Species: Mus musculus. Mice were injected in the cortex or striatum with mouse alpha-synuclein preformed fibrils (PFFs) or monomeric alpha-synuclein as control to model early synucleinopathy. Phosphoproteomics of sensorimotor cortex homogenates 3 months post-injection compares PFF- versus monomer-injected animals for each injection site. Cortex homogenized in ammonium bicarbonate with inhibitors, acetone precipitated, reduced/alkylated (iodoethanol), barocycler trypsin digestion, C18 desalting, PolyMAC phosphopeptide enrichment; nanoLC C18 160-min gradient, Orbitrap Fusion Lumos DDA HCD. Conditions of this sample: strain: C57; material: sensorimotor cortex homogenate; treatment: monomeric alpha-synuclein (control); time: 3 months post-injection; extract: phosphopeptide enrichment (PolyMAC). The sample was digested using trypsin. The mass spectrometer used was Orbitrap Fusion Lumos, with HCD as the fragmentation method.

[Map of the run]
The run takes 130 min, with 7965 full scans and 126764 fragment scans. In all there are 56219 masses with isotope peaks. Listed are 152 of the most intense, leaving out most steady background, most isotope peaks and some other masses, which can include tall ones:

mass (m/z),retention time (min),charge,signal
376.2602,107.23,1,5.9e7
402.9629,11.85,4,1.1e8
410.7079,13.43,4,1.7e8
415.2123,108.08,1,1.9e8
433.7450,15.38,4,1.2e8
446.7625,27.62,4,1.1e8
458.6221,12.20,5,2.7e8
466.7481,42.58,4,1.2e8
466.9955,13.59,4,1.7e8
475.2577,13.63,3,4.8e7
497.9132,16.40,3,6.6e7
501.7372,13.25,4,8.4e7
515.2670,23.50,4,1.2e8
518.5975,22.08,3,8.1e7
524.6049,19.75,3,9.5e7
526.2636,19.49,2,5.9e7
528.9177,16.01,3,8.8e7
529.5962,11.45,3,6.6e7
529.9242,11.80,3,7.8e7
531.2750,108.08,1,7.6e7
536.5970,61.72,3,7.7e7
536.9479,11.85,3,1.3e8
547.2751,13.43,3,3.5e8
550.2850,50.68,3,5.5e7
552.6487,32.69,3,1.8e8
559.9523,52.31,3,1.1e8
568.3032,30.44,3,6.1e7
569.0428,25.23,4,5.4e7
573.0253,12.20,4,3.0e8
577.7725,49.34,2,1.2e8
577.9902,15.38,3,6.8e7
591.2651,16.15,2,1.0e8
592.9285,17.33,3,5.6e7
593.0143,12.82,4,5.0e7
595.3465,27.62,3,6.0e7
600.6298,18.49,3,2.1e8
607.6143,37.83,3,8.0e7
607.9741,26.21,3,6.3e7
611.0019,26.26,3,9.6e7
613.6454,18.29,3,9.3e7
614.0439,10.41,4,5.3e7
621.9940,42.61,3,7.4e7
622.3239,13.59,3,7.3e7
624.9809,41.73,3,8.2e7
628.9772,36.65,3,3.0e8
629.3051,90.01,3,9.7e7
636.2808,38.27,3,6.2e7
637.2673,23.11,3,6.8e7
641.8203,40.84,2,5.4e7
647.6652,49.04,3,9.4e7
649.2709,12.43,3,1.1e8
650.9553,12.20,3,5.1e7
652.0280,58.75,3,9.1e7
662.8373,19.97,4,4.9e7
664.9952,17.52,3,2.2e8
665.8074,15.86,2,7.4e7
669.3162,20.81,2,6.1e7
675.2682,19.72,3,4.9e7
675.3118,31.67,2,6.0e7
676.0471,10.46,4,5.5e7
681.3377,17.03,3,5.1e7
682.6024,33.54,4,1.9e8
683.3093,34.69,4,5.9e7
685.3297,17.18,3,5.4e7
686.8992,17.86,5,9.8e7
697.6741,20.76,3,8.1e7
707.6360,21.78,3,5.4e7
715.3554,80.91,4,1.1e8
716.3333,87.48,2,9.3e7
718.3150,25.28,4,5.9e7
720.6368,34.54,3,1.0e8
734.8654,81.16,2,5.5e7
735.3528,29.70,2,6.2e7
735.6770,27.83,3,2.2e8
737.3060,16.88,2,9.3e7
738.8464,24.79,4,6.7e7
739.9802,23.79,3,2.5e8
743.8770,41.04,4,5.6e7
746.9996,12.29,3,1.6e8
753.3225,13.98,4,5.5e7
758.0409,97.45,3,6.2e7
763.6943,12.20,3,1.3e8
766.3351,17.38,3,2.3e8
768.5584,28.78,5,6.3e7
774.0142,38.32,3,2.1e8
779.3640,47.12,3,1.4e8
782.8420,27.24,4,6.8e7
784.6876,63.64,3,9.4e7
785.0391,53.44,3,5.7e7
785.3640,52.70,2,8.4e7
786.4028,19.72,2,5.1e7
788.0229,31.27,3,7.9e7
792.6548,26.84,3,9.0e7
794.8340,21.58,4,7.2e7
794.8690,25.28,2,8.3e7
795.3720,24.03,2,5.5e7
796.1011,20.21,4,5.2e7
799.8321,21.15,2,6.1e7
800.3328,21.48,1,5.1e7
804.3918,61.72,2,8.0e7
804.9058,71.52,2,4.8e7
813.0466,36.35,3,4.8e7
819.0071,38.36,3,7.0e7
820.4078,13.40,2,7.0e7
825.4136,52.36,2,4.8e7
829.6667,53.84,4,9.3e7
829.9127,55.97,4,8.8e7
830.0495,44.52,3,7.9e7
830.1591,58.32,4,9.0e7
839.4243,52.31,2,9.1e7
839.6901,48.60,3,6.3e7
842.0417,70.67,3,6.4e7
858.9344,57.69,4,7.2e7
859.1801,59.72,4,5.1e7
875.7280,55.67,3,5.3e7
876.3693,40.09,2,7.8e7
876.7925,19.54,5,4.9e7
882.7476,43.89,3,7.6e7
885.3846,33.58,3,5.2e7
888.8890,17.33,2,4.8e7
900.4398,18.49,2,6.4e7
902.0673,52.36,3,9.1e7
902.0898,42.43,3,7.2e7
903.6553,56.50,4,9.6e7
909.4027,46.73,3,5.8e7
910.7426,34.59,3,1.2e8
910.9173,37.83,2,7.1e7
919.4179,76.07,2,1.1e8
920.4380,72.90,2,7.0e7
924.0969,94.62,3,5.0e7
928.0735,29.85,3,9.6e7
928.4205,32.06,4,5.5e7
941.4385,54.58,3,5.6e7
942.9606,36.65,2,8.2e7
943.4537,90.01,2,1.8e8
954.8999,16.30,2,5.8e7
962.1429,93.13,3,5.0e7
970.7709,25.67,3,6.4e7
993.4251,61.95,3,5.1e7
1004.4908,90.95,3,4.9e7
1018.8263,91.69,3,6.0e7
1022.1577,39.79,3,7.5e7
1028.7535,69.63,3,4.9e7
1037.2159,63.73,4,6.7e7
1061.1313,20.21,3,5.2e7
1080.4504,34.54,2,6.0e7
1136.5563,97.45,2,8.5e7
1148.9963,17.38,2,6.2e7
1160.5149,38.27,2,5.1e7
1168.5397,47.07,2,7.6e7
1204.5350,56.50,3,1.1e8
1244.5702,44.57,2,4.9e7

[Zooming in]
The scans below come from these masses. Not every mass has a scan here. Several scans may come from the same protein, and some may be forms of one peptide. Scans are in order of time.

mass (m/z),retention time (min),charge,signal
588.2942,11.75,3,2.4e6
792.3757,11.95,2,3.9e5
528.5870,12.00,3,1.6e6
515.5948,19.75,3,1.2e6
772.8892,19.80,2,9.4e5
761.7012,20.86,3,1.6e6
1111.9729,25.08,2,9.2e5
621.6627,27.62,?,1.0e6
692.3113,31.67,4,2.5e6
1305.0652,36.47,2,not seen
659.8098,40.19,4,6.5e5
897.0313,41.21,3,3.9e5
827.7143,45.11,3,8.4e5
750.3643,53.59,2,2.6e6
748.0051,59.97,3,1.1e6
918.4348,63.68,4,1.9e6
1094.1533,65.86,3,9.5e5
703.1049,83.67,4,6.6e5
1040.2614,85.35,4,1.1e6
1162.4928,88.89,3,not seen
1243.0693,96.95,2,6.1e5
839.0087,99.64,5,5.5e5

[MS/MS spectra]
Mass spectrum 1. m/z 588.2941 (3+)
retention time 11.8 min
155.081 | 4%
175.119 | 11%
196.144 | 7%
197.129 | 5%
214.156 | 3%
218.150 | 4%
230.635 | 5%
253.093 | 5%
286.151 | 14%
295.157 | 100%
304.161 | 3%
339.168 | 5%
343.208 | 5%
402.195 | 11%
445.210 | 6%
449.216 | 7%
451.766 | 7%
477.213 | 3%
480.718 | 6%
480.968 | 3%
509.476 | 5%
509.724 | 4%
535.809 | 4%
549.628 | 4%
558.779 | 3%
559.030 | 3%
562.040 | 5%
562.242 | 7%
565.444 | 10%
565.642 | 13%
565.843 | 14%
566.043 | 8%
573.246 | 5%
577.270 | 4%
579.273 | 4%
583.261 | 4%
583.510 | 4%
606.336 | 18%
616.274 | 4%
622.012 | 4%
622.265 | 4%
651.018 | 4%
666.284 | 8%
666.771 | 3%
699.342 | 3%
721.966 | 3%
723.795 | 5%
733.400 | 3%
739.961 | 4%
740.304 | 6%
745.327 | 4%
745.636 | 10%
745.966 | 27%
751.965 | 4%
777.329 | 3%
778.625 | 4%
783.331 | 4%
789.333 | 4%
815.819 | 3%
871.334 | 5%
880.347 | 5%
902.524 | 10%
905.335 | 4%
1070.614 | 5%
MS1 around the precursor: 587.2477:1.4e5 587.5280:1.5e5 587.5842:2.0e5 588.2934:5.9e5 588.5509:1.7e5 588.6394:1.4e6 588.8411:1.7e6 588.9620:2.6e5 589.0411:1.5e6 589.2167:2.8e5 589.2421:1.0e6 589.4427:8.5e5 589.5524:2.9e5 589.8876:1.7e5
Peak identities:
218.150  y2
606.336  y6
902.524  y9
451.766  y9^2+
1070.614  y11
535.809  y11^2+
579.273  b12^2+
295.157  y6-17^2+
733.400  y16-98^2+
Interpretation: QATGPGT[+79.9663]PAPAKPGPHAK
Reliability: tentative, 55%
Next best: QAT[+79.9663]GPGTPAPAKPGPHAK (speculative, 30%)
Source protein: Voltage-dependent T-type calcium channel subunit alpha (Cacna1i, E9Q7P2)

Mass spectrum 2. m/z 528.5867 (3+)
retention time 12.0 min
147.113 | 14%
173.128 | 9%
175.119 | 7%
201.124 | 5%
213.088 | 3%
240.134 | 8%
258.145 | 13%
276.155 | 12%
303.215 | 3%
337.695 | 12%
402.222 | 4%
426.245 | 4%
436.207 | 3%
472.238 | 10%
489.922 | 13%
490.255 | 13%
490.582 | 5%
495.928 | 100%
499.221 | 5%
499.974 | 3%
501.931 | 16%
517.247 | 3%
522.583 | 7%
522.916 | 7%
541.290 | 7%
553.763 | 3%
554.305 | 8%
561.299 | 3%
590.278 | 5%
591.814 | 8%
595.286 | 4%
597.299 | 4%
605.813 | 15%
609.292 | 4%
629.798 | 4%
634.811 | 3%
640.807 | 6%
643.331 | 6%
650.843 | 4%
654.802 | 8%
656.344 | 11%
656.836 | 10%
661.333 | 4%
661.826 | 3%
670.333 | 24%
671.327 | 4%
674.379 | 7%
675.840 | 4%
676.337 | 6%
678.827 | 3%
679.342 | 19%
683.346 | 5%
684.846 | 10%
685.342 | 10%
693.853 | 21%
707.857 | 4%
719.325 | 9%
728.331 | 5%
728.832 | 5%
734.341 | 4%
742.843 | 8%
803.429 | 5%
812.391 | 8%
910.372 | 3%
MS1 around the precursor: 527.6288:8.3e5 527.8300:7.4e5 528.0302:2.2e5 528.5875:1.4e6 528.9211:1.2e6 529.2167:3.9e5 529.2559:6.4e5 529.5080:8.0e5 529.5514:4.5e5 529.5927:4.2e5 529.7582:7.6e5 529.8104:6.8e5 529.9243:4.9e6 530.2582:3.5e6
Peak identities:
147.113  y1
276.155  y2
561.299  y4
674.379  y5
337.695  y5^2+
803.429  y6
402.222  y6^2+
742.843  y11^2+
201.124  b2
910.372  b7
590.278  b9^2+
654.802  b10^2+
719.325  b11^2+
258.145  y2-18
643.331  y10-98^2+
693.853  y11-98^2+
426.245  b4-98
554.305  b5-98
683.346  b6-98
812.391  b7-98
541.290  b9-98^2+
605.813  b10-98^2+
670.333  b11-98^2+
173.128  a2
495.928  precursor-98^3+
522.583  precursor-18^3+
522.916  precursor-17^3+
Interpretation: VTRS[+79.9663]QEELREEK
Reliability: firm, 98%
Source protein: Afadin (Afdn, Q9QZQ1)

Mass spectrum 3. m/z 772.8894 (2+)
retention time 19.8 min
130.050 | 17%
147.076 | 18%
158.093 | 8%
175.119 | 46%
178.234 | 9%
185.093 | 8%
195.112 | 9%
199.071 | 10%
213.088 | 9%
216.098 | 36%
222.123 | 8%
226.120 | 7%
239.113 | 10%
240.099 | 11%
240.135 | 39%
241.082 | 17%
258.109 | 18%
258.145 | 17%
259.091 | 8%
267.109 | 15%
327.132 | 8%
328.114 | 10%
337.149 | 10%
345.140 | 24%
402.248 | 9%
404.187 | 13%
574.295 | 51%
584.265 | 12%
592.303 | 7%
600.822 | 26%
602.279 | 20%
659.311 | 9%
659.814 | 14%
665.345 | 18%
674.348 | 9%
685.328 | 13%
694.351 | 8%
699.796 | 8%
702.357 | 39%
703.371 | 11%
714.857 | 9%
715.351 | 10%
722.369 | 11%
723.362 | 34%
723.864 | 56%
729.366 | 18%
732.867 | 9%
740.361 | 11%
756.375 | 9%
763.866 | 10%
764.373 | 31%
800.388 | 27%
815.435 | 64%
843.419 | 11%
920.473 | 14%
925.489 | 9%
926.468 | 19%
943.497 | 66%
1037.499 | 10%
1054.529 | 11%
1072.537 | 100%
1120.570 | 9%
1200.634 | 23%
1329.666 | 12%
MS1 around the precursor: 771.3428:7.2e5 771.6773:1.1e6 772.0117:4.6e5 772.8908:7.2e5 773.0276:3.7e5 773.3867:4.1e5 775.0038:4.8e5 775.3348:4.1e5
Peak identities:
175.119  y1
404.187  y3
574.295  y5
702.357  y6
815.435  y7
943.497  y8
1072.537  y9
1200.634  y10
600.822  y10^2+
1329.666  y11
665.345  y11^2+
722.369  y12^2+
216.098  b2
345.140  b3
602.279  b5
843.419  b7
158.093  y1-17
685.328  y6-17
925.489  y8-18
926.468  y8-17
1054.529  y9-18
592.303  y10-17^2+
199.071  b2-17
327.132  b3-18
328.114  b3-17
584.265  b5-18
764.373  precursor-17^2+
240.099  internal-EQ-18
240.135  internal-EK-18
258.109  internal-EQ
258.145  internal-EK
Interpretation: TNEKEQLQGLNDR
Reliability: firm, 99%
Source protein: Alpha-internexin (Ina, P46660)

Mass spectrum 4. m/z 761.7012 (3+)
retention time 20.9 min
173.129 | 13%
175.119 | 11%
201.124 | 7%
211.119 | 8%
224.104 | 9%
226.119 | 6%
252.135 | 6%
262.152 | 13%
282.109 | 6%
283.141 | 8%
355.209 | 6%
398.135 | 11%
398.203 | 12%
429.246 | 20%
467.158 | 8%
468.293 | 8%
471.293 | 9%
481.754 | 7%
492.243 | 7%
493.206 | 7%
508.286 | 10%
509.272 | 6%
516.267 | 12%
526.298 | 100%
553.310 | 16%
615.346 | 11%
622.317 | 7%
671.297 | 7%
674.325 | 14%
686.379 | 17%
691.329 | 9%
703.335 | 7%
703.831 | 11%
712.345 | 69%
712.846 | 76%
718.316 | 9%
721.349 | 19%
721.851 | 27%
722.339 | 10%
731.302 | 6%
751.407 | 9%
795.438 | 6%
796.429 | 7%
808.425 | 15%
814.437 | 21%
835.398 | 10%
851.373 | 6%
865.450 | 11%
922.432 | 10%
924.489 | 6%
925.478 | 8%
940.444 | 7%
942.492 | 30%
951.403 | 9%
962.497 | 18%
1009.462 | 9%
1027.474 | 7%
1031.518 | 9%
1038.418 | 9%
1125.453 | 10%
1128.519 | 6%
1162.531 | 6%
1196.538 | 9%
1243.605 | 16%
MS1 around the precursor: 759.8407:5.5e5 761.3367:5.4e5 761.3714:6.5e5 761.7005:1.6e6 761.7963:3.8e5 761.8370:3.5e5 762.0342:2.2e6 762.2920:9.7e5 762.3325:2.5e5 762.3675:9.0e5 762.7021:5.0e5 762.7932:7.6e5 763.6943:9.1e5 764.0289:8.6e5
Peak identities:
429.246  y4
526.298  y5
751.407  y7
808.425  y8
865.450  y9
962.497  y10
481.754  y10^2+
671.297  y13^2+
471.293  b5
615.346  b7
686.379  b8
814.437  b9
942.492  b10
509.272  y5-17
1031.518  y11-98
516.267  y11-98^2+
1243.605  y13-98
622.317  y13-98^2+
796.429  b9-18
924.489  b10-18
925.478  b10-17
252.135  internal-PPG
283.141  internal-GPQ
Interpretation: KSLAASGAQQPDS[+79.9663]PGGPQPPGQK
Reliability: firm, 99%
Source protein: Intracellular hyaluronan-binding protein 4 (Habp4, Q9JKS5)

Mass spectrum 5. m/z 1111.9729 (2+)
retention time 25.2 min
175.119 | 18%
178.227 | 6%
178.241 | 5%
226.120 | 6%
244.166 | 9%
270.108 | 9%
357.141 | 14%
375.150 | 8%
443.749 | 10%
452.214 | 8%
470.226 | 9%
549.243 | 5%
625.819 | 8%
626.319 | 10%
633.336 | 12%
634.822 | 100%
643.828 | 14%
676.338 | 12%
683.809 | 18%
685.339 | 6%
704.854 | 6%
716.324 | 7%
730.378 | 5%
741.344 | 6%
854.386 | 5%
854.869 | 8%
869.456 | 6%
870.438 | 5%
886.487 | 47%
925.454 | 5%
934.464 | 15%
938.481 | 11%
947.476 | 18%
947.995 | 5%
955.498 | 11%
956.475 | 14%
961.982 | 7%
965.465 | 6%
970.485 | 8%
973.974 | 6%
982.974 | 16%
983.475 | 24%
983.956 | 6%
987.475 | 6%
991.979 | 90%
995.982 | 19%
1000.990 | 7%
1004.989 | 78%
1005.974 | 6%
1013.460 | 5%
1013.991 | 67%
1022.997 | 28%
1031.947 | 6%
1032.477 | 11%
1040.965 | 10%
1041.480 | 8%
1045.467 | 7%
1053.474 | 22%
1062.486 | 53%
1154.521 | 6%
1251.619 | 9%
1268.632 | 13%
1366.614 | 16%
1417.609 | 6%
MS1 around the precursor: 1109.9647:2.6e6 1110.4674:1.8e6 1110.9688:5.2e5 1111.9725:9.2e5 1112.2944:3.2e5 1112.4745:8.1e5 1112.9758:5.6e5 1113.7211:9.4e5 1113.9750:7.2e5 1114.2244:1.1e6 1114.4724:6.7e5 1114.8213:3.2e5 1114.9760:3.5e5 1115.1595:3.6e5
Peak identities:
175.119  y1
633.336  y6
886.487  y8
1053.474  y9
1366.614  y12
683.809  y12^2+
375.150  b4
869.456  y8-17
955.498  y9-98
1268.632  y12-98
634.822  y12-98^2+
1045.467  y19-18^2+
270.108  b3-18
357.141  b4-18
470.226  b5-18
Interpretation: DTASLSTT[+79.9663]PSES[+79.9663]PRAQATSR
Reliability: tentative, 55%
Next best: DTASLS[+79.9663]TTPSES[+79.9663]PRAQATSR (speculative, 20%); DTASLST[+79.9663]TPSES[+79.9663]PRAQATSR (speculative, 5%); DTAS[+79.9663]LSTTPSES[+79.9663]PRAQATSR (speculative, 5%)
Source protein: Gephyrin (Gphn, Q8BUV3)

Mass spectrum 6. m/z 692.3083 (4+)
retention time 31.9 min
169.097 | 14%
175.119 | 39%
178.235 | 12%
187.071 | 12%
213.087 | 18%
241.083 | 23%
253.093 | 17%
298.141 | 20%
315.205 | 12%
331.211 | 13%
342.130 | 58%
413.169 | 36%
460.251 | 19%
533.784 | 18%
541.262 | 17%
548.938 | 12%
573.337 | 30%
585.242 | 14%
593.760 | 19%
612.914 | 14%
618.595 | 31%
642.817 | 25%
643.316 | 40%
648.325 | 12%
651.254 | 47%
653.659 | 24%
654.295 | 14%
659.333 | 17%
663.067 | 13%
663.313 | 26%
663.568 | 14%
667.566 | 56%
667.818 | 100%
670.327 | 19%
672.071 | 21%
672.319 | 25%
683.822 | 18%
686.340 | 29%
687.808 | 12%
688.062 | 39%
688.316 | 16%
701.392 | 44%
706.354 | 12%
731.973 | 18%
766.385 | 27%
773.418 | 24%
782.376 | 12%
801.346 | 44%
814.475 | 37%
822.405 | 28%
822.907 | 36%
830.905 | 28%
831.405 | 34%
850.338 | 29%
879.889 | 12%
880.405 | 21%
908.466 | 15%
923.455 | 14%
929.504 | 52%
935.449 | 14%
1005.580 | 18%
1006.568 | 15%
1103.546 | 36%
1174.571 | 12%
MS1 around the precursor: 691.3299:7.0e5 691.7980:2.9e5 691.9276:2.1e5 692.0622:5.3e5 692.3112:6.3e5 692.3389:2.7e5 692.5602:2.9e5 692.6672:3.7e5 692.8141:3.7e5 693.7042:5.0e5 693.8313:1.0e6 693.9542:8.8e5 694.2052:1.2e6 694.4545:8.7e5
Peak identities:
175.119  y1
331.211  y3
460.251  y4
573.337  y5
701.392  y6
814.475  y7
929.504  y8
533.784  y9^2+
670.327  y12^2+
585.242  b10^2+
850.338  b16^2+
612.914  b17^3+
651.254  b18^3+
593.760  b11-98^2+
801.346  b16-98^2+
667.566  precursor-98^4+
687.808  precursor-17^4+
667.818  precursor-98^4+ isotope
688.062  precursor-17^4+ isotope
688.316  precursor-17^4+ 2nd isotope
Interpretation: RT[+79.9663]GESARSEDDAASGEHDIQIEGVR picked at isotope +1
Reliability: tentative, 40%
Next best: RTGESARS[+79.9663]EDDAASGEHDIQIEGVR picked at isotope +1 (speculative, 25%); RTGES[+79.9663]ARSEDDAASGEHDIQIEGVR picked at isotope +1 (speculative, 25%)
Source protein: Synaptic vesicle 2-related protein (Svop, Q8BFT9)

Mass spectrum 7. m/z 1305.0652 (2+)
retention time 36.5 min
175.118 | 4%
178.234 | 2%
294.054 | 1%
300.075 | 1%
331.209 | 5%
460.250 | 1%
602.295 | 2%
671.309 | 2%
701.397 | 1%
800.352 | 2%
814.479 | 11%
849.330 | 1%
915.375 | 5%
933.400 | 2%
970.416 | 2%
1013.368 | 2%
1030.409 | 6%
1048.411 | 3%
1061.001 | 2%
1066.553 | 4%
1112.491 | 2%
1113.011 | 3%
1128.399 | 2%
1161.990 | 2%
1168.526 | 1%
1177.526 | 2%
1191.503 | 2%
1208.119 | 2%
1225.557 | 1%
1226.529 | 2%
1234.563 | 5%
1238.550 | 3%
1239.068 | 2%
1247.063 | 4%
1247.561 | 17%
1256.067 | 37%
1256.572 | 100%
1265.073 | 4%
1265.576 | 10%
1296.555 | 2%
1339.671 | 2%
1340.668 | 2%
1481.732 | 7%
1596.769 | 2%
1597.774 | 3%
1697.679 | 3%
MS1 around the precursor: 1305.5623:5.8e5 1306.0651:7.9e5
Peak identities:
175.118  y1
331.209  y3
460.250  y4
701.397  y6
814.479  y7
1066.553  y9
1339.671  y12
1481.732  y14
1596.769  y15
602.295  b6
1013.368  b9
1128.399  b10
671.309  b7-98
800.352  b8-98
915.375  b9-98
1030.409  b10-98
1697.679  b17-98
849.330  b17-98^2+
1256.067  precursor-98^2+
1296.555  precursor-17^2+
1256.572  precursor-98^2+ isotope
1340.668  y12 isotope
1597.774  y15 isotope
Interpretation: TGESARS[+79.9663]EDDAASGEHDIQIEGVR
Reliability: good, 85%
Next best: TGES[+79.9663]ARSEDDAASGEHDIQIEGVR (speculative, 5%); T[+79.9663]GESARSEDDAASGEHDIQIEGVR (speculative, 5%)
Source protein: Synaptic vesicle 2-related protein (Svop, Q8BFT9)

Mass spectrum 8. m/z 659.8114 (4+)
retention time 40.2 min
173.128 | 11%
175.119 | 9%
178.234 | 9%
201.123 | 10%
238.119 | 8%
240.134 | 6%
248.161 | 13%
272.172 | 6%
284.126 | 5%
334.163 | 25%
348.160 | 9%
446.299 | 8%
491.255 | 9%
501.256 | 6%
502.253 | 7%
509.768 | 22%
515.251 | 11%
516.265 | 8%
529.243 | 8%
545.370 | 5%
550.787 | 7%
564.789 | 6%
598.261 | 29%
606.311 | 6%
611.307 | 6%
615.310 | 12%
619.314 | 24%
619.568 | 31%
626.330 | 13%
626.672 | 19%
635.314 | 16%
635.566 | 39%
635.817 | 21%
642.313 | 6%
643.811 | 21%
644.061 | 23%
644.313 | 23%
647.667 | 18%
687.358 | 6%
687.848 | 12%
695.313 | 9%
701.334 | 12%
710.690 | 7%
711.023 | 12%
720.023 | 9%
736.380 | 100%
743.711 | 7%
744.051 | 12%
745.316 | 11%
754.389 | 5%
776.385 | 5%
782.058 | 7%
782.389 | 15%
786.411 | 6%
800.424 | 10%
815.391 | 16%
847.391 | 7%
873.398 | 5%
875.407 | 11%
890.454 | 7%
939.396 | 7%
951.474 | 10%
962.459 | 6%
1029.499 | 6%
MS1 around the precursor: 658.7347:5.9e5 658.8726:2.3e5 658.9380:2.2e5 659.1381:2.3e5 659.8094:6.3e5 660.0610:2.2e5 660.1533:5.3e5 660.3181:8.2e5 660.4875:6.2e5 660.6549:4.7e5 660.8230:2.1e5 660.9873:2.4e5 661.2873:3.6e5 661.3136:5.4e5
Peak identities:
175.119  y1
509.768  y9^2+
687.848  y13^2+
736.380  y14^2+
491.255  y14^3+
800.424  y15^2+
615.310  y17^3+
647.667  y18^3+
529.243  b4
501.256  y9-17^2+
598.261  b5-98
695.313  b6-98
348.160  b6-98^2+
939.396  b8-98
635.314  precursor-98^4+
643.811  precursor-64^4+
635.566  precursor-98^4+ isotope
635.817  precursor-98^4+ 2nd isotope
644.061  precursor-64^4+ isotope
644.313  precursor-64^4+ 2nd isotope
Interpretation: REQDS[+79.9663]PPM[+15.9949]KPGALDAIREETGSR
Reliability: good, 90%
Source protein: Reticulon-1 (Rtn1, Q8K0T0)

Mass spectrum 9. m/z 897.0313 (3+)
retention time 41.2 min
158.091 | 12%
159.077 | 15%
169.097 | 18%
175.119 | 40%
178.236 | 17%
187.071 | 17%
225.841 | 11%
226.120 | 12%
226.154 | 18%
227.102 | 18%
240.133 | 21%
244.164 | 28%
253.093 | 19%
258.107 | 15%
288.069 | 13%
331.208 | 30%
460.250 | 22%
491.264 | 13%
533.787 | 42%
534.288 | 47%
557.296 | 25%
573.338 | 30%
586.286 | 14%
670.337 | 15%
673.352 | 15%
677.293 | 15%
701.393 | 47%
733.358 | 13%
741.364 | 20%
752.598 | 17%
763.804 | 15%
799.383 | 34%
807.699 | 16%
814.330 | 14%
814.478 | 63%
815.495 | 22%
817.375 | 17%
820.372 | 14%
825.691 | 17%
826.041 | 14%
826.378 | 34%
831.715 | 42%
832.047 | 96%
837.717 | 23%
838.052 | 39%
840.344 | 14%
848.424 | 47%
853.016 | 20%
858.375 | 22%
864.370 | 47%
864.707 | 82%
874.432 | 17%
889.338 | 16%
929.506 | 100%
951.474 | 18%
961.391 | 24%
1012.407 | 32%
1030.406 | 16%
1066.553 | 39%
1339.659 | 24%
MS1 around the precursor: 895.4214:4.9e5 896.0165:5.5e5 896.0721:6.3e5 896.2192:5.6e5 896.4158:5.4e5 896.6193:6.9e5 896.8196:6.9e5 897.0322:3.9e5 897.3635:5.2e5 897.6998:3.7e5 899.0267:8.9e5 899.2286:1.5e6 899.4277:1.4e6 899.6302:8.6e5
Against scan 7, this peptide measures about 79.96 Da heavier. Shared peaks include that scan's y1, y3, y4, y6, y7, y9 and y12.
Peak identities:
175.119  y1
331.208  y3
460.250  y4
573.338  y5
701.393  y6
814.478  y7
929.506  y8
1066.553  y9
533.787  y9^2+
1339.659  y12
670.337  y12^2+
741.364  y14^2+
159.077  b2
158.091  y1-17
864.370  precursor-98^3+
258.107  internal-DAA
534.288  y9^2+ isotope
864.707  precursor-98^3+ isotope
Interpretation: TGES[+79.9663]ARS[+79.9663]EDDAASGEHDIQIEGVR
Reliability: fair, 65%
Next best: T[+79.9663]GESARS[+79.9663]EDDAASGEHDIQIEGVR (speculative, 10%); T[+79.9663]GES[+79.9663]ARSEDDAASGEHDIQIEGVR (speculative, 10%)
Source protein: Synaptic vesicle 2-related protein (Svop, Q8BFT9)

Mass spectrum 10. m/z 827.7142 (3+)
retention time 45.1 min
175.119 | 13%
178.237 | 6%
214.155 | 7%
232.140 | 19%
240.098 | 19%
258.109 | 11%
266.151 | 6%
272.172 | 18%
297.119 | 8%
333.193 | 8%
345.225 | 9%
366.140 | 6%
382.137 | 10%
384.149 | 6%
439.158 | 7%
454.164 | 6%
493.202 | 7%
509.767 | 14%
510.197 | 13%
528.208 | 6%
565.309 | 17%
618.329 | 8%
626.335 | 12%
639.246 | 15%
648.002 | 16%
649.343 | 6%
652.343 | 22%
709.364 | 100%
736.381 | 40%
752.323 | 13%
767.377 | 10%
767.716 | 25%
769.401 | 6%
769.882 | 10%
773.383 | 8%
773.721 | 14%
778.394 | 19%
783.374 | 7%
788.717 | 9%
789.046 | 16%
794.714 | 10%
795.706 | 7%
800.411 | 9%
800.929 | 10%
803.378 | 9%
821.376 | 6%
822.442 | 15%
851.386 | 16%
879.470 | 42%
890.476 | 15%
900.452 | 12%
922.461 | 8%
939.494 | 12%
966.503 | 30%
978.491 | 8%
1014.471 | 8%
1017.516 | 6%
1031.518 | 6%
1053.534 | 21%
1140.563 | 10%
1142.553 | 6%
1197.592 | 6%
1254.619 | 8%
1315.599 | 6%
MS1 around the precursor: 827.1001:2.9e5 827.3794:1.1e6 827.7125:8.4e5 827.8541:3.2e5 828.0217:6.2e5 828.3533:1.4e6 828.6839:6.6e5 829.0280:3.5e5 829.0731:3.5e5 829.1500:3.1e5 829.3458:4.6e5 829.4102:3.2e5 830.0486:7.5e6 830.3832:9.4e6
Peak identities:
175.119  y1
509.767  y9^2+
736.381  y14^2+
800.411  y15^2+
922.461  y17^2+
258.109  b2
890.476  y17-64^2+
240.098  b2-18
794.714  precursor-98^3+
821.376  precursor-18^3+
Interpretation: EQDS[+79.9663]PPM[+15.9949]KPGALDAIREETGSR picked at isotope +1
Reliability: good, 85%
Source protein: Reticulon-1 (Rtn1, Q8K0T0)

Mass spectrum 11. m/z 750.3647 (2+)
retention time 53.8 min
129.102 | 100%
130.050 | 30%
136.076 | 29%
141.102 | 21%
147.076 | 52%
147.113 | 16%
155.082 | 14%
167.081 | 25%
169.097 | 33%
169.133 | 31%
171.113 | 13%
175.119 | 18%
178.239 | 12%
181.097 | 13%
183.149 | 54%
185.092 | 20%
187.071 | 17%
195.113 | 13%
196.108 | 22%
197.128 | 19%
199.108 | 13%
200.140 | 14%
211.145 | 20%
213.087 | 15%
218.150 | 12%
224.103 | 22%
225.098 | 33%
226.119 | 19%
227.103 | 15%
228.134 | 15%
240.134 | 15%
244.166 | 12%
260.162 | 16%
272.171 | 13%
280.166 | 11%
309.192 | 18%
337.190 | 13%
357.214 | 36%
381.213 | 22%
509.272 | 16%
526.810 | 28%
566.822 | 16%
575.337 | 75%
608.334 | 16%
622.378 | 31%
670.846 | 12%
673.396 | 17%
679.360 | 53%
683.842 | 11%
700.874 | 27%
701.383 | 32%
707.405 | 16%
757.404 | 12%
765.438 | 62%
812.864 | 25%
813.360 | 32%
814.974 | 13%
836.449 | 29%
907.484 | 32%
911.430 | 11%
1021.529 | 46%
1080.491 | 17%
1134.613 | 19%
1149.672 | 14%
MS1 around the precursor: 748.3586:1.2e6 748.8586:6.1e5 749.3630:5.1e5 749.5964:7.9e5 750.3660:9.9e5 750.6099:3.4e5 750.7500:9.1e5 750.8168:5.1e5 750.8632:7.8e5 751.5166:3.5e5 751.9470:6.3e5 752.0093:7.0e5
Peak identities:
147.113  y1
218.150  y2
381.213  y3
509.272  y4
608.334  y5
707.405  y6
836.449  y7
907.484  y8
1021.529  y9
1134.613  y10
129.102  y1-18
200.140  y2-18
136.076  immonium Y
Interpretation: TS[+79.9663]PLNAEVVQYAK
Reliability: fair, 75%
Next best: T[+79.9663]SPLNAEVVQYAK (speculative, 20%)
Source protein: F-box/LRR-repeat protein 4 (Fbxl4, Q8BH70)

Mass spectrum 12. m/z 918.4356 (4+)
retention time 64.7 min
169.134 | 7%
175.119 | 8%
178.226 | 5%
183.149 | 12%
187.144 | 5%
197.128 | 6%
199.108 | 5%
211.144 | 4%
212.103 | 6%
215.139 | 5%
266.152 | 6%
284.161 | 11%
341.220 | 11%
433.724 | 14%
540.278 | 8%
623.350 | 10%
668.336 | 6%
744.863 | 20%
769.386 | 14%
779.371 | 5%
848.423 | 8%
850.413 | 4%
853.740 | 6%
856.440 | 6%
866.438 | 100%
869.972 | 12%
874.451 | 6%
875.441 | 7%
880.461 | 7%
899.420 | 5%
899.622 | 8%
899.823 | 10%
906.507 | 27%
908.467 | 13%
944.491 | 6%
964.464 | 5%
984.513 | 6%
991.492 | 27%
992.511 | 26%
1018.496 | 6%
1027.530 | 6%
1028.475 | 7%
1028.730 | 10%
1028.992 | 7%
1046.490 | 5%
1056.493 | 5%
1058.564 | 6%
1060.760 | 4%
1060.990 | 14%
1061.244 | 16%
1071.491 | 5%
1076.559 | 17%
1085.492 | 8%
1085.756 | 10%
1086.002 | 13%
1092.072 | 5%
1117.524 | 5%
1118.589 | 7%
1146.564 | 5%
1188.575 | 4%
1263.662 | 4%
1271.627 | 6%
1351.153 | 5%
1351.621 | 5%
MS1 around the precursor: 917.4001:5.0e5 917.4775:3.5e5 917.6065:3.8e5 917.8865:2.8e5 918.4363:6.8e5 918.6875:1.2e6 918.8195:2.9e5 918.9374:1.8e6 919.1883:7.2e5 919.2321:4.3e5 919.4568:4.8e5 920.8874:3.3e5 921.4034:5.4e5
Peak identities:
175.119  y1
540.278  y4
668.336  y5
769.386  y6
866.438  y7
433.724  y7^2+
992.511  y17^2+
215.139  b2
848.423  y7-18
1058.564  y9-18
197.128  b2-18
284.161  b3-18
856.440  b9-17
1117.524  b11-17
187.144  a2
Interpretation: ITSVSTGNLC[+57.0215]TEEQS[+79.9663]PPPRPEAYPIPTQTYTR
Reliability: fair, 70%
Next best: ITSVSTGNLC[+57.0215]T[+79.9663]EEQSPPPRPEAYPIPTQTYTR (speculative, 5%); ITS[+79.9663]VSTGNLC[+57.0215]TEEQSPPPRPEAYPIPTQTYTR (speculative, 5%); ITSVS[+79.9663]TGNLC[+57.0215]TEEQSPPPRPEAYPIPTQTYTR (speculative, 5%)
Source protein: Afadin (Afdn, Q9QZQ1)

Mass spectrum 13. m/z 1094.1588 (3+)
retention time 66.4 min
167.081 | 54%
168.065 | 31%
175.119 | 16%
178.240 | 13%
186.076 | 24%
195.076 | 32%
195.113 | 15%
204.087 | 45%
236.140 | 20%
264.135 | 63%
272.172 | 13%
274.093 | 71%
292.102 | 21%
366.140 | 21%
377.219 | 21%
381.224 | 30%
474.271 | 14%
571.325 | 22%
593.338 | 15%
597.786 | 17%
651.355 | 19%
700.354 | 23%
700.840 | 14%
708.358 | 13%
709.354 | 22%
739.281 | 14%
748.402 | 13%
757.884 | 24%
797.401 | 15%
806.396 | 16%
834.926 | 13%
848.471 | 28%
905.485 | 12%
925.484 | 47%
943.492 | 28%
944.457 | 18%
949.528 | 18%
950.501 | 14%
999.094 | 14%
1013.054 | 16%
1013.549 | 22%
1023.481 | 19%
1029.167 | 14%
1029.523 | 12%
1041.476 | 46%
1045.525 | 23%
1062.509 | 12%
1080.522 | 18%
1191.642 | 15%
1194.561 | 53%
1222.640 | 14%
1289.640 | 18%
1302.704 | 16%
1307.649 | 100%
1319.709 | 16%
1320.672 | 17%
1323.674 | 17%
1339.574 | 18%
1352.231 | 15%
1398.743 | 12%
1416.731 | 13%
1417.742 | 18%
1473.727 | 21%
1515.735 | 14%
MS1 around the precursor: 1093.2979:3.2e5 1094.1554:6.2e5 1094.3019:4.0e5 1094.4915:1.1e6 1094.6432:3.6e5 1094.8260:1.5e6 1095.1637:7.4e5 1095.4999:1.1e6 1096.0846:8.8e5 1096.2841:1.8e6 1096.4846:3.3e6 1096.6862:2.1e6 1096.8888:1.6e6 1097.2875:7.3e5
Peak identities:
381.224  y3
1041.476  y9
593.338  b5
708.358  b6
950.501  b8
1194.561  b10
597.786  b10^2+
1307.649  b11
943.492  y9-98
709.354  y13-98^2+
806.396  y15-98^2+
1062.509  b9-17
1289.640  b11-18
1473.727  b13-98
Interpretation: VKEVHDELEDLPS[+79.9663]PPPPLS[+79.9663]PPPTTS[+79.9663]PHK
Reliability: fair, 75%
Next best: VKEVHDELEDLPS[+79.9663]PPPPLS[+79.9663]PPPT[+79.9663]TSPHK (speculative, 10%); VKEVHDELEDLPS[+79.9663]PPPPLS[+79.9663]PPPTT[+79.9663]SPHK (speculative, 5%)
Source protein: Gephyrin (Gphn, Q8BUV3)

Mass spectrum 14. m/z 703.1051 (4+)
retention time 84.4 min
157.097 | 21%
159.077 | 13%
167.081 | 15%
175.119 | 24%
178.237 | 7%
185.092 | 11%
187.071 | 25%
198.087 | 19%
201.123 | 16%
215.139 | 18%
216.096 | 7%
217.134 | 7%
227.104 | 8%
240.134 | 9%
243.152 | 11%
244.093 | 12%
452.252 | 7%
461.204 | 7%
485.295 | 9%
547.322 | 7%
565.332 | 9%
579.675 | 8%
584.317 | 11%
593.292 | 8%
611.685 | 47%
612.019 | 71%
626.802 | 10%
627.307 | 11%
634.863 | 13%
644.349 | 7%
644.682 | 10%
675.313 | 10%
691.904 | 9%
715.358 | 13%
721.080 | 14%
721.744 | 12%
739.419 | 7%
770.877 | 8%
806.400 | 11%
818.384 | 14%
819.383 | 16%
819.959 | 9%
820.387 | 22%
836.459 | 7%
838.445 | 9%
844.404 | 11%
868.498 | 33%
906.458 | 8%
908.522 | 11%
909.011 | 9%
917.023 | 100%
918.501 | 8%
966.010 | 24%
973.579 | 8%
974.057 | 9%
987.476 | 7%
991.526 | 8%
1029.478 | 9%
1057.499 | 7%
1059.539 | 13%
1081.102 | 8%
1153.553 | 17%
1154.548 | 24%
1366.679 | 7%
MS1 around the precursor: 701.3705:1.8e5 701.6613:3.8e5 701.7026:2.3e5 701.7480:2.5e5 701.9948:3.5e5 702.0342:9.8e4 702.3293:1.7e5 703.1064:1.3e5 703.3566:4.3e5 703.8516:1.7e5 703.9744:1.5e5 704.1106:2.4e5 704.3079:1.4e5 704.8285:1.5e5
Peak identities:
175.119  y1
485.295  y4
243.152  y4^2+
1366.679  y11
966.010  y16^2+
644.349  y16^3+
187.071  b2
244.093  b3
770.877  b16^2+
626.802  y10-17^2+
634.863  y11-98^2+
819.959  y14-98^2+
868.498  y15-98^2+
917.023  y16-98^2+
1081.102  y20-98^2+
1154.548  b22-17^2+
159.077  a2
216.096  a3
452.252  internal-PPEK
565.332  internal-PPEKL
627.307  y10-17^2+ isotope
644.682  y16^3+ isotope
Interpretation: ADGSGYGSALPPEKLPYLVELS[+79.9663]PGRR
Reliability: good, 90%
Source protein: Afadin (Afdn, Q9QZQ1)

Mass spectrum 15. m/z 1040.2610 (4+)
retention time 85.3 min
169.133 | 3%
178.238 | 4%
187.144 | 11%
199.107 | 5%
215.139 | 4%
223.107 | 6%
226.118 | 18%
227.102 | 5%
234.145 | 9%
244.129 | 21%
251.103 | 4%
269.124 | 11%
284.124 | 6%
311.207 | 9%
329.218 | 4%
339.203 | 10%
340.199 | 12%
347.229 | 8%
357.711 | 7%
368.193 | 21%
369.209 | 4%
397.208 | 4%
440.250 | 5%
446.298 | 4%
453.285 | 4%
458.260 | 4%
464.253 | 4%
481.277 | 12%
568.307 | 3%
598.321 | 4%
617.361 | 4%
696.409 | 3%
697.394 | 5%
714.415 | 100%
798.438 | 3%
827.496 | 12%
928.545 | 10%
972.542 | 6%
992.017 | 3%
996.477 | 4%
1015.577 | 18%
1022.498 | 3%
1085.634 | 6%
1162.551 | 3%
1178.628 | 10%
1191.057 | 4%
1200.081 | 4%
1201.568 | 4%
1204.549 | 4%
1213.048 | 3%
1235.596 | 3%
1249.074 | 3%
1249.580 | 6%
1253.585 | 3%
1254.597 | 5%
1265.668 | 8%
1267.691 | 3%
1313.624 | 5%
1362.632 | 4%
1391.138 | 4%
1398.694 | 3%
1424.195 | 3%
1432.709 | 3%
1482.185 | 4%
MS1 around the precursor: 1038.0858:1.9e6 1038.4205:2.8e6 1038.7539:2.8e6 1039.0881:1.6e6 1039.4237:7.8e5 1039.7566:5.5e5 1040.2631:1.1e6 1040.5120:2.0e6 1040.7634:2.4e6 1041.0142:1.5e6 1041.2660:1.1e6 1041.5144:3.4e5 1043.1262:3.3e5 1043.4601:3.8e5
Peak identities:
234.145  y2
347.229  y3
446.298  y4
617.361  y6
714.415  y7
357.711  y7^2+
827.496  y8
928.545  y9
1015.577  y10
1265.668  y12
1022.498  y38^4+
244.129  b3
458.260  b5
972.542  b10
1085.634  b11
1249.074  b23^2+
329.218  y3-18
215.139  y4-17^2+
696.409  y7-18
697.394  y7-17
226.118  b3-18
339.203  b4-18
440.250  b5-18
598.321  b7-18
798.438  b9-18
1235.596  b12-17
1200.081  b23-98^2+
1482.185  b28-17^2+
199.107  internal-PE-28
223.107  internal-SY-28
227.102  internal-PE
251.103  internal-SY
269.124  internal-PGN
284.124  internal-PEG
368.193  internal-PGNV
397.208  internal-PEGL
481.277  internal-PGNVI
568.307  internal-PGNVIS
1249.580  b23^2+ isotope
Interpretation: AATITGTLSRIS[+79.9663]LNDDEEEKGTNPEGLSYSTLPGNVISK
Reliability: tentative, 55%
Next best: AATITGTLSRISLNDDEEEKGT[+79.9663]NPEGLSYSTLPGNVISK (speculative, 20%); AATITGTLS[+79.9663]RISLNDDEEEKGTNPEGLSYSTLPGNVISK (speculative, 10%); AATITGT[+79.9663]LSRISLNDDEEEKGTNPEGLSYSTLPGNVISK (speculative, 5%)
Source protein: Adhesion G protein-coupled receptor B3 (Adgrb3, Q80ZF8)

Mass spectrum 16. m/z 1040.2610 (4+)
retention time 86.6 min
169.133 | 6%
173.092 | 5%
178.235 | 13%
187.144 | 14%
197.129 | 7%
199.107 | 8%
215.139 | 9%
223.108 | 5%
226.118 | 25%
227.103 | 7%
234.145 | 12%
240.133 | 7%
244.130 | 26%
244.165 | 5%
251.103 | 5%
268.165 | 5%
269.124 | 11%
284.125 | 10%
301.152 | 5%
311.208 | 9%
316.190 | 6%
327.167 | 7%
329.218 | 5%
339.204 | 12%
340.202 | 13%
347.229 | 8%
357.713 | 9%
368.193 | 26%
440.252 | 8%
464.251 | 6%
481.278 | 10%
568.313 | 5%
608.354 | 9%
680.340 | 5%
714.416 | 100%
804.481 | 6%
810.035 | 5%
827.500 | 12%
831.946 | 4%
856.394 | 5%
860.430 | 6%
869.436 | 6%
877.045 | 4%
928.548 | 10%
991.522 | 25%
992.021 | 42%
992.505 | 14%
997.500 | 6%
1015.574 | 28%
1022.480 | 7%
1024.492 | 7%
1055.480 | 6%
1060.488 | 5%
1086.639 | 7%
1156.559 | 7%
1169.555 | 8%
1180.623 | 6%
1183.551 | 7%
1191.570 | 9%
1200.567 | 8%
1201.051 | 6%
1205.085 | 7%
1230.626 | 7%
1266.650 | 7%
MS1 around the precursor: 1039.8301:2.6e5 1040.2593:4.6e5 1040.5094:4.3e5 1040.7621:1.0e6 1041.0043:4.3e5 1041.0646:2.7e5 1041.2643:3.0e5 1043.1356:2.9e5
Peak identities:
234.145  y2
347.229  y3
714.416  y7
357.713  y7^2+
827.500  y8
928.548  y9
1015.574  y10
1200.567  y22^2+
244.130  b3
329.218  y3-18
215.139  y4-17^2+
1191.570  y22-18^2+
226.118  b3-18
339.204  b4-18
440.252  b5-18
173.092  internal-AT
199.107  internal-PE-28
223.108  internal-YS-28
227.103  internal-PE
251.103  internal-YS
268.165  internal-LPG
269.124  internal-PGN
284.125  internal-PEG
368.193  internal-PGNV
481.278  internal-PGNVI
568.313  internal-PGNVIS
Interpretation: AATITGTLSRISLNDDEEEKGTNPEGLS[+79.9663]YSTLPGNVISK
Reliability: speculative, 15%
Next best: AATITGTLSRIS[+79.9663]LNDDEEEKGTNPEGLSYSTLPGNVISK (speculative, 10%); AATITGTLSRISLNDDEEEKGT[+79.9663]NPEGLSYSTLPGNVISK (speculative, 10%); AATITGTLS[+79.9663]RISLNDDEEEKGTNPEGLSYSTLPGNVISK (speculative, 10%)
Source protein: Adhesion G protein-coupled receptor B3 (Adgrb3, Q80ZF8), if the peptide is right

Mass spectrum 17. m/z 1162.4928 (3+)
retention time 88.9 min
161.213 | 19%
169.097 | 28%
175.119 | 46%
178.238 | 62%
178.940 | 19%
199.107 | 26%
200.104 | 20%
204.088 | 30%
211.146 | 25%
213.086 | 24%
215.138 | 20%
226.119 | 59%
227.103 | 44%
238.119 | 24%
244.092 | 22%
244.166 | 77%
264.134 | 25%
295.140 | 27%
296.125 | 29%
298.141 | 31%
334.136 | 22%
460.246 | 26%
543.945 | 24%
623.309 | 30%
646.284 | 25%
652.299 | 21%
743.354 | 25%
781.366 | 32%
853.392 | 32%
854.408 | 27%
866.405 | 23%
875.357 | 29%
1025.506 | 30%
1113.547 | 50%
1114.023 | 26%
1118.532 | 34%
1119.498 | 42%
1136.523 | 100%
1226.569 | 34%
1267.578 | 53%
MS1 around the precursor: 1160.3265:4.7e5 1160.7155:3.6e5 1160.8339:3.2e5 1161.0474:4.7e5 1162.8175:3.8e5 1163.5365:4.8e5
Peak identities:
244.166  y2
460.246  y4
623.309  y5
853.392  y7
1136.523  y9
1267.578  y10
1118.532  y9-18
1119.498  y9-17
781.366  y13-98^2+
Interpretation: SEGFELYNNSAQNGSPES[+79.9663]PQMPWTEYSEPK picked at isotope +2
Reliability: speculative, 35%
Next best: SEGFELYNNSAQNGS[+79.9663]PESPQMPWTEYSEPK picked at isotope +2 (speculative, 10%); S[+79.9663]EGFELYNNSAQNGSPESPQMPWTEYSEPK picked at isotope +2 (speculative, 5%); SEGFELY[+79.9663]NNSAQNGSPESPQMPWTEYSEPK picked at isotope +2 (speculative, 5%)
Source protein: Afadin (Afdn, Q9QZQ1), if the peptide is right

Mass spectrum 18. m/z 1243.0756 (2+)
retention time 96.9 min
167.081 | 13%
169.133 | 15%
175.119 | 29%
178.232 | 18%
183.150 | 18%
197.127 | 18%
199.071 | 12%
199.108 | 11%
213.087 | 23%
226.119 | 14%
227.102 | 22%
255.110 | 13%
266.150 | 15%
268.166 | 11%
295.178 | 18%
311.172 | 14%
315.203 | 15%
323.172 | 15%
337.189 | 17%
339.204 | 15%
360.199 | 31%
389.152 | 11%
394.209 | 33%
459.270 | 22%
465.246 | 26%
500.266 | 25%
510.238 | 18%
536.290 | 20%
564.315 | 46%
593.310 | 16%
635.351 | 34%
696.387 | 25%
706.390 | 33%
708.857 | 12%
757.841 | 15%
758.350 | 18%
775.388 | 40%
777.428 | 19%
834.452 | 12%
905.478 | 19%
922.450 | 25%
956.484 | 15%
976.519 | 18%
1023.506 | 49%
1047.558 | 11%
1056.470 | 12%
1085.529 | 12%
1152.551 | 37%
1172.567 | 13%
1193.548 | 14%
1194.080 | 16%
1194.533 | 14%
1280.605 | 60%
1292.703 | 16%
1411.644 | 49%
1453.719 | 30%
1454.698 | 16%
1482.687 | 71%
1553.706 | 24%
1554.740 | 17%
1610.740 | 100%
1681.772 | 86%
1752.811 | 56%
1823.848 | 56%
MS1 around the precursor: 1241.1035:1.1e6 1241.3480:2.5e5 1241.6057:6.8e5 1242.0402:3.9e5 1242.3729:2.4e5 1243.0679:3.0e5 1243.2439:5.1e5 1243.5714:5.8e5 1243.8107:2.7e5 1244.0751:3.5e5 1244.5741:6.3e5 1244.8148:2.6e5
Peak identities:
175.119  y1
360.199  y3
459.270  y4
775.388  y7
922.450  y8
1023.506  y9
1152.551  y10
1280.605  y11
1411.644  y12
1482.687  y13
1553.706  y14
1610.740  y15
1681.772  y16
1752.811  y17
1823.848  y18
758.350  y7-17
465.246  b6-98
564.315  b7-98
635.351  b8-98
706.390  b9-98
777.428  b10-98
834.452  b11-98
905.478  b12-98
976.519  b13-98
1194.080  precursor-98^2+
169.133  internal-PV-28
197.127  internal-PV
268.166  internal-PVA
339.204  internal-PVAA
389.152  internal-MQE
Interpretation: GALGS[+79.9663]PVAAAGAAMQETFGC[+57.0215]VVANR
Reliability: firm, 99%
Source protein: Intracellular hyaluronan-binding protein 4 (Habp4, Q9JKS5)

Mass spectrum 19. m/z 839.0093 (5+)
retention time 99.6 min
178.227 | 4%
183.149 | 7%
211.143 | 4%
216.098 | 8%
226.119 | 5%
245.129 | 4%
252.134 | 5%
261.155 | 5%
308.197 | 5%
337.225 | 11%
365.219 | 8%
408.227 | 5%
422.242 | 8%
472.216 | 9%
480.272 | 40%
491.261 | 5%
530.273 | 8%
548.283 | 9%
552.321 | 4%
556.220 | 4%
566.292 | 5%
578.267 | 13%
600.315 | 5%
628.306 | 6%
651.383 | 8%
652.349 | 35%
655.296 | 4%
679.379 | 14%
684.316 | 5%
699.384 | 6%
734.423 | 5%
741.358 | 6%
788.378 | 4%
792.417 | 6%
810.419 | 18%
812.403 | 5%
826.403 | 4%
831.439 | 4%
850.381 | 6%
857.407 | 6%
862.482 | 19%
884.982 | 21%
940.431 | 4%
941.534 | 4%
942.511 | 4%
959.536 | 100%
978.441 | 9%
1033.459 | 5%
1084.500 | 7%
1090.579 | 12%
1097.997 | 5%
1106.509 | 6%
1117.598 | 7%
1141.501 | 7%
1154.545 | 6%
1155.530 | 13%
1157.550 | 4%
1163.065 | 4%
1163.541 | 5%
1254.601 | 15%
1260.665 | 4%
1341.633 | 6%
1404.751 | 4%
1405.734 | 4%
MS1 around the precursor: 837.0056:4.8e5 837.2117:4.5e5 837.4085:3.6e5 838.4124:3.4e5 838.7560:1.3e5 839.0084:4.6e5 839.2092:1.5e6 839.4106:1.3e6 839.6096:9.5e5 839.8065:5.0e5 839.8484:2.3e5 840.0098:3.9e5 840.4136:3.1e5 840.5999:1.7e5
Peak identities:
261.155  y2
408.227  y3
652.349  y5
862.482  y7
959.536  y8
480.272  y8^2+
1090.579  y9
1260.665  y11
1404.751  y13
884.982  y17^2+
941.534  y18^2+
216.098  b2
472.216  b4
600.315  b5
826.403  b7
1084.500  b9
1155.530  b10
578.267  b10^2+
1254.601  b11
1341.633  b12
942.511  y8-17
1106.509  b21-98^2+
1163.065  b22-98^2+
183.149  internal-IP-28
211.143  internal-IP
245.129  internal-PF
252.134  internal-PGP
308.197  internal-PPL
365.219  internal-IPGP
422.242  internal-PGPLG
552.321  internal-PPLPF
655.296  internal-PEEEAV
699.384  internal-PPLPFF
Interpretation: SQQQKPEEEAVSSSQS[+79.9663]PTATEIPGPLGSGLMPPLPFFNK
Reliability: tentative, 55%
Next best: SQQQKPEEEAVSSS[+79.9663]QSPTATEIPGPLGSGLMPPLPFFNK (speculative, 15%); SQQQKPEEEAVSS[+79.9663]SQSPTATEIPGPLGSGLMPPLPFFNK (speculative, 10%)
Source protein: Reticulon-1 (Rtn1, Q8K0T0), if the peptide is right

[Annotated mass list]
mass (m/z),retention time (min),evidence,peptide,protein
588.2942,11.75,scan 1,QATGPGT[+79.9663]PAPAKPGPHAK (site uncertain),Cacna1i
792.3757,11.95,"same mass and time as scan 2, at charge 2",VTRS[+79.9663]QEELREEK,Afdn
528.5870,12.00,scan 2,VTRS[+79.9663]QEELREEK,Afdn
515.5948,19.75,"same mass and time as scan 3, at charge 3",TNEKEQLQGLNDR,Ina
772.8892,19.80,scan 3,TNEKEQLQGLNDR,Ina
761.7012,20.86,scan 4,KSLAASGAQQPDS[+79.9663]PGGPQPPGQK,Habp4
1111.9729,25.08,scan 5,DTASLSTT[+79.9663]PSES[+79.9663]PRAQATSR (site uncertain),Gphn
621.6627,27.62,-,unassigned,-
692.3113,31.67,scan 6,RT[+79.9663]GESARSEDDAASGEHDIQIEGVR picked at isotope +1 (site uncertain),Svop
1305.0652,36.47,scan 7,TGESARS[+79.9663]EDDAASGEHDIQIEGVR (site uncertain),Svop
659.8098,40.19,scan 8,REQDS[+79.9663]PPM[+15.9949]KPGALDAIREETGSR,Rtn1
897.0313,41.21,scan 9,TGES[+79.9663]ARS[+79.9663]EDDAASGEHDIQIEGVR (site uncertain),Svop
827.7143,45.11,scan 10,EQDS[+79.9663]PPM[+15.9949]KPGALDAIREETGSR picked at isotope +1,Rtn1
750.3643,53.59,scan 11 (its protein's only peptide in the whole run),TS[+79.9663]PLNAEVVQYAK (site uncertain),Fbxl4 (rests on one peptide)
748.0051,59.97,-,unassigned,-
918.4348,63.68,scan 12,ITSVSTGNLC[+57.0215]TEEQS[+79.9663]PPPRPEAYPIPTQTYTR (site uncertain),Afdn
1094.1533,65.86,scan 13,VKEVHDELEDLPS[+79.9663]PPPPLS[+79.9663]PPPTTS[+79.9663]PHK (site uncertain),Gphn
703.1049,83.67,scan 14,ADGSGYGSALPPEKLPYLVELS[+79.9663]PGRR,Afdn
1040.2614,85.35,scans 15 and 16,AATITGTLSRIS[+79.9663]LNDDEEEKGTNPEGLSYSTLPGNVISK (site uncertain),Adgrb3
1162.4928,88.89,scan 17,SEGFELYNNSAQNGSPES[+79.9663]PQMPWTEYSEPK picked at isotope +2 (only a guess),"Afdn, if the peptide is right"
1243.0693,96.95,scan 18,GALGS[+79.9663]PVAAAGAAMQETFGC[+57.0215]VVANR,Habp4
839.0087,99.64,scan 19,SQQQKPEEEAVSSSQS[+79.9663]PTATEIPGPLGSGLMPPLPFFNK (uncertain),"Rtn1, if the peptide is right"

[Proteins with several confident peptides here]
- Scans 2, 12 and 14: 3 peptides of Afadin (Afdn, Q9QZQ1). These scans cover residues 370-395, 1197-1228 and 1272-1283 of its 1820 residues. Scan 17 may belong here too.
- Scans 4 and 18: 2 peptides of Intracellular hyaluronan-binding protein 4 (Habp4, Q9JKS5). These scans cover residues 3-27 and 96-118 of its 411 residues.
- Scans 5 and 13: 2 peptides of Gephyrin (Gphn, Q8BUV3). These scans cover residues 176-203 and 259-278 of its 769 residues.
- Scans 6, 7 and 9: 2 peptides of Synaptic vesicle 2-related protein (Svop, Q8BFT9). These scans cover residues 18-42 of its 548 residues.
- Scans 8 and 10: 2 peptides of Reticulon-1 (Rtn1, Q8K0T0). These scans cover residues 483-505 of its 780 residues. Scan 19 may belong here too.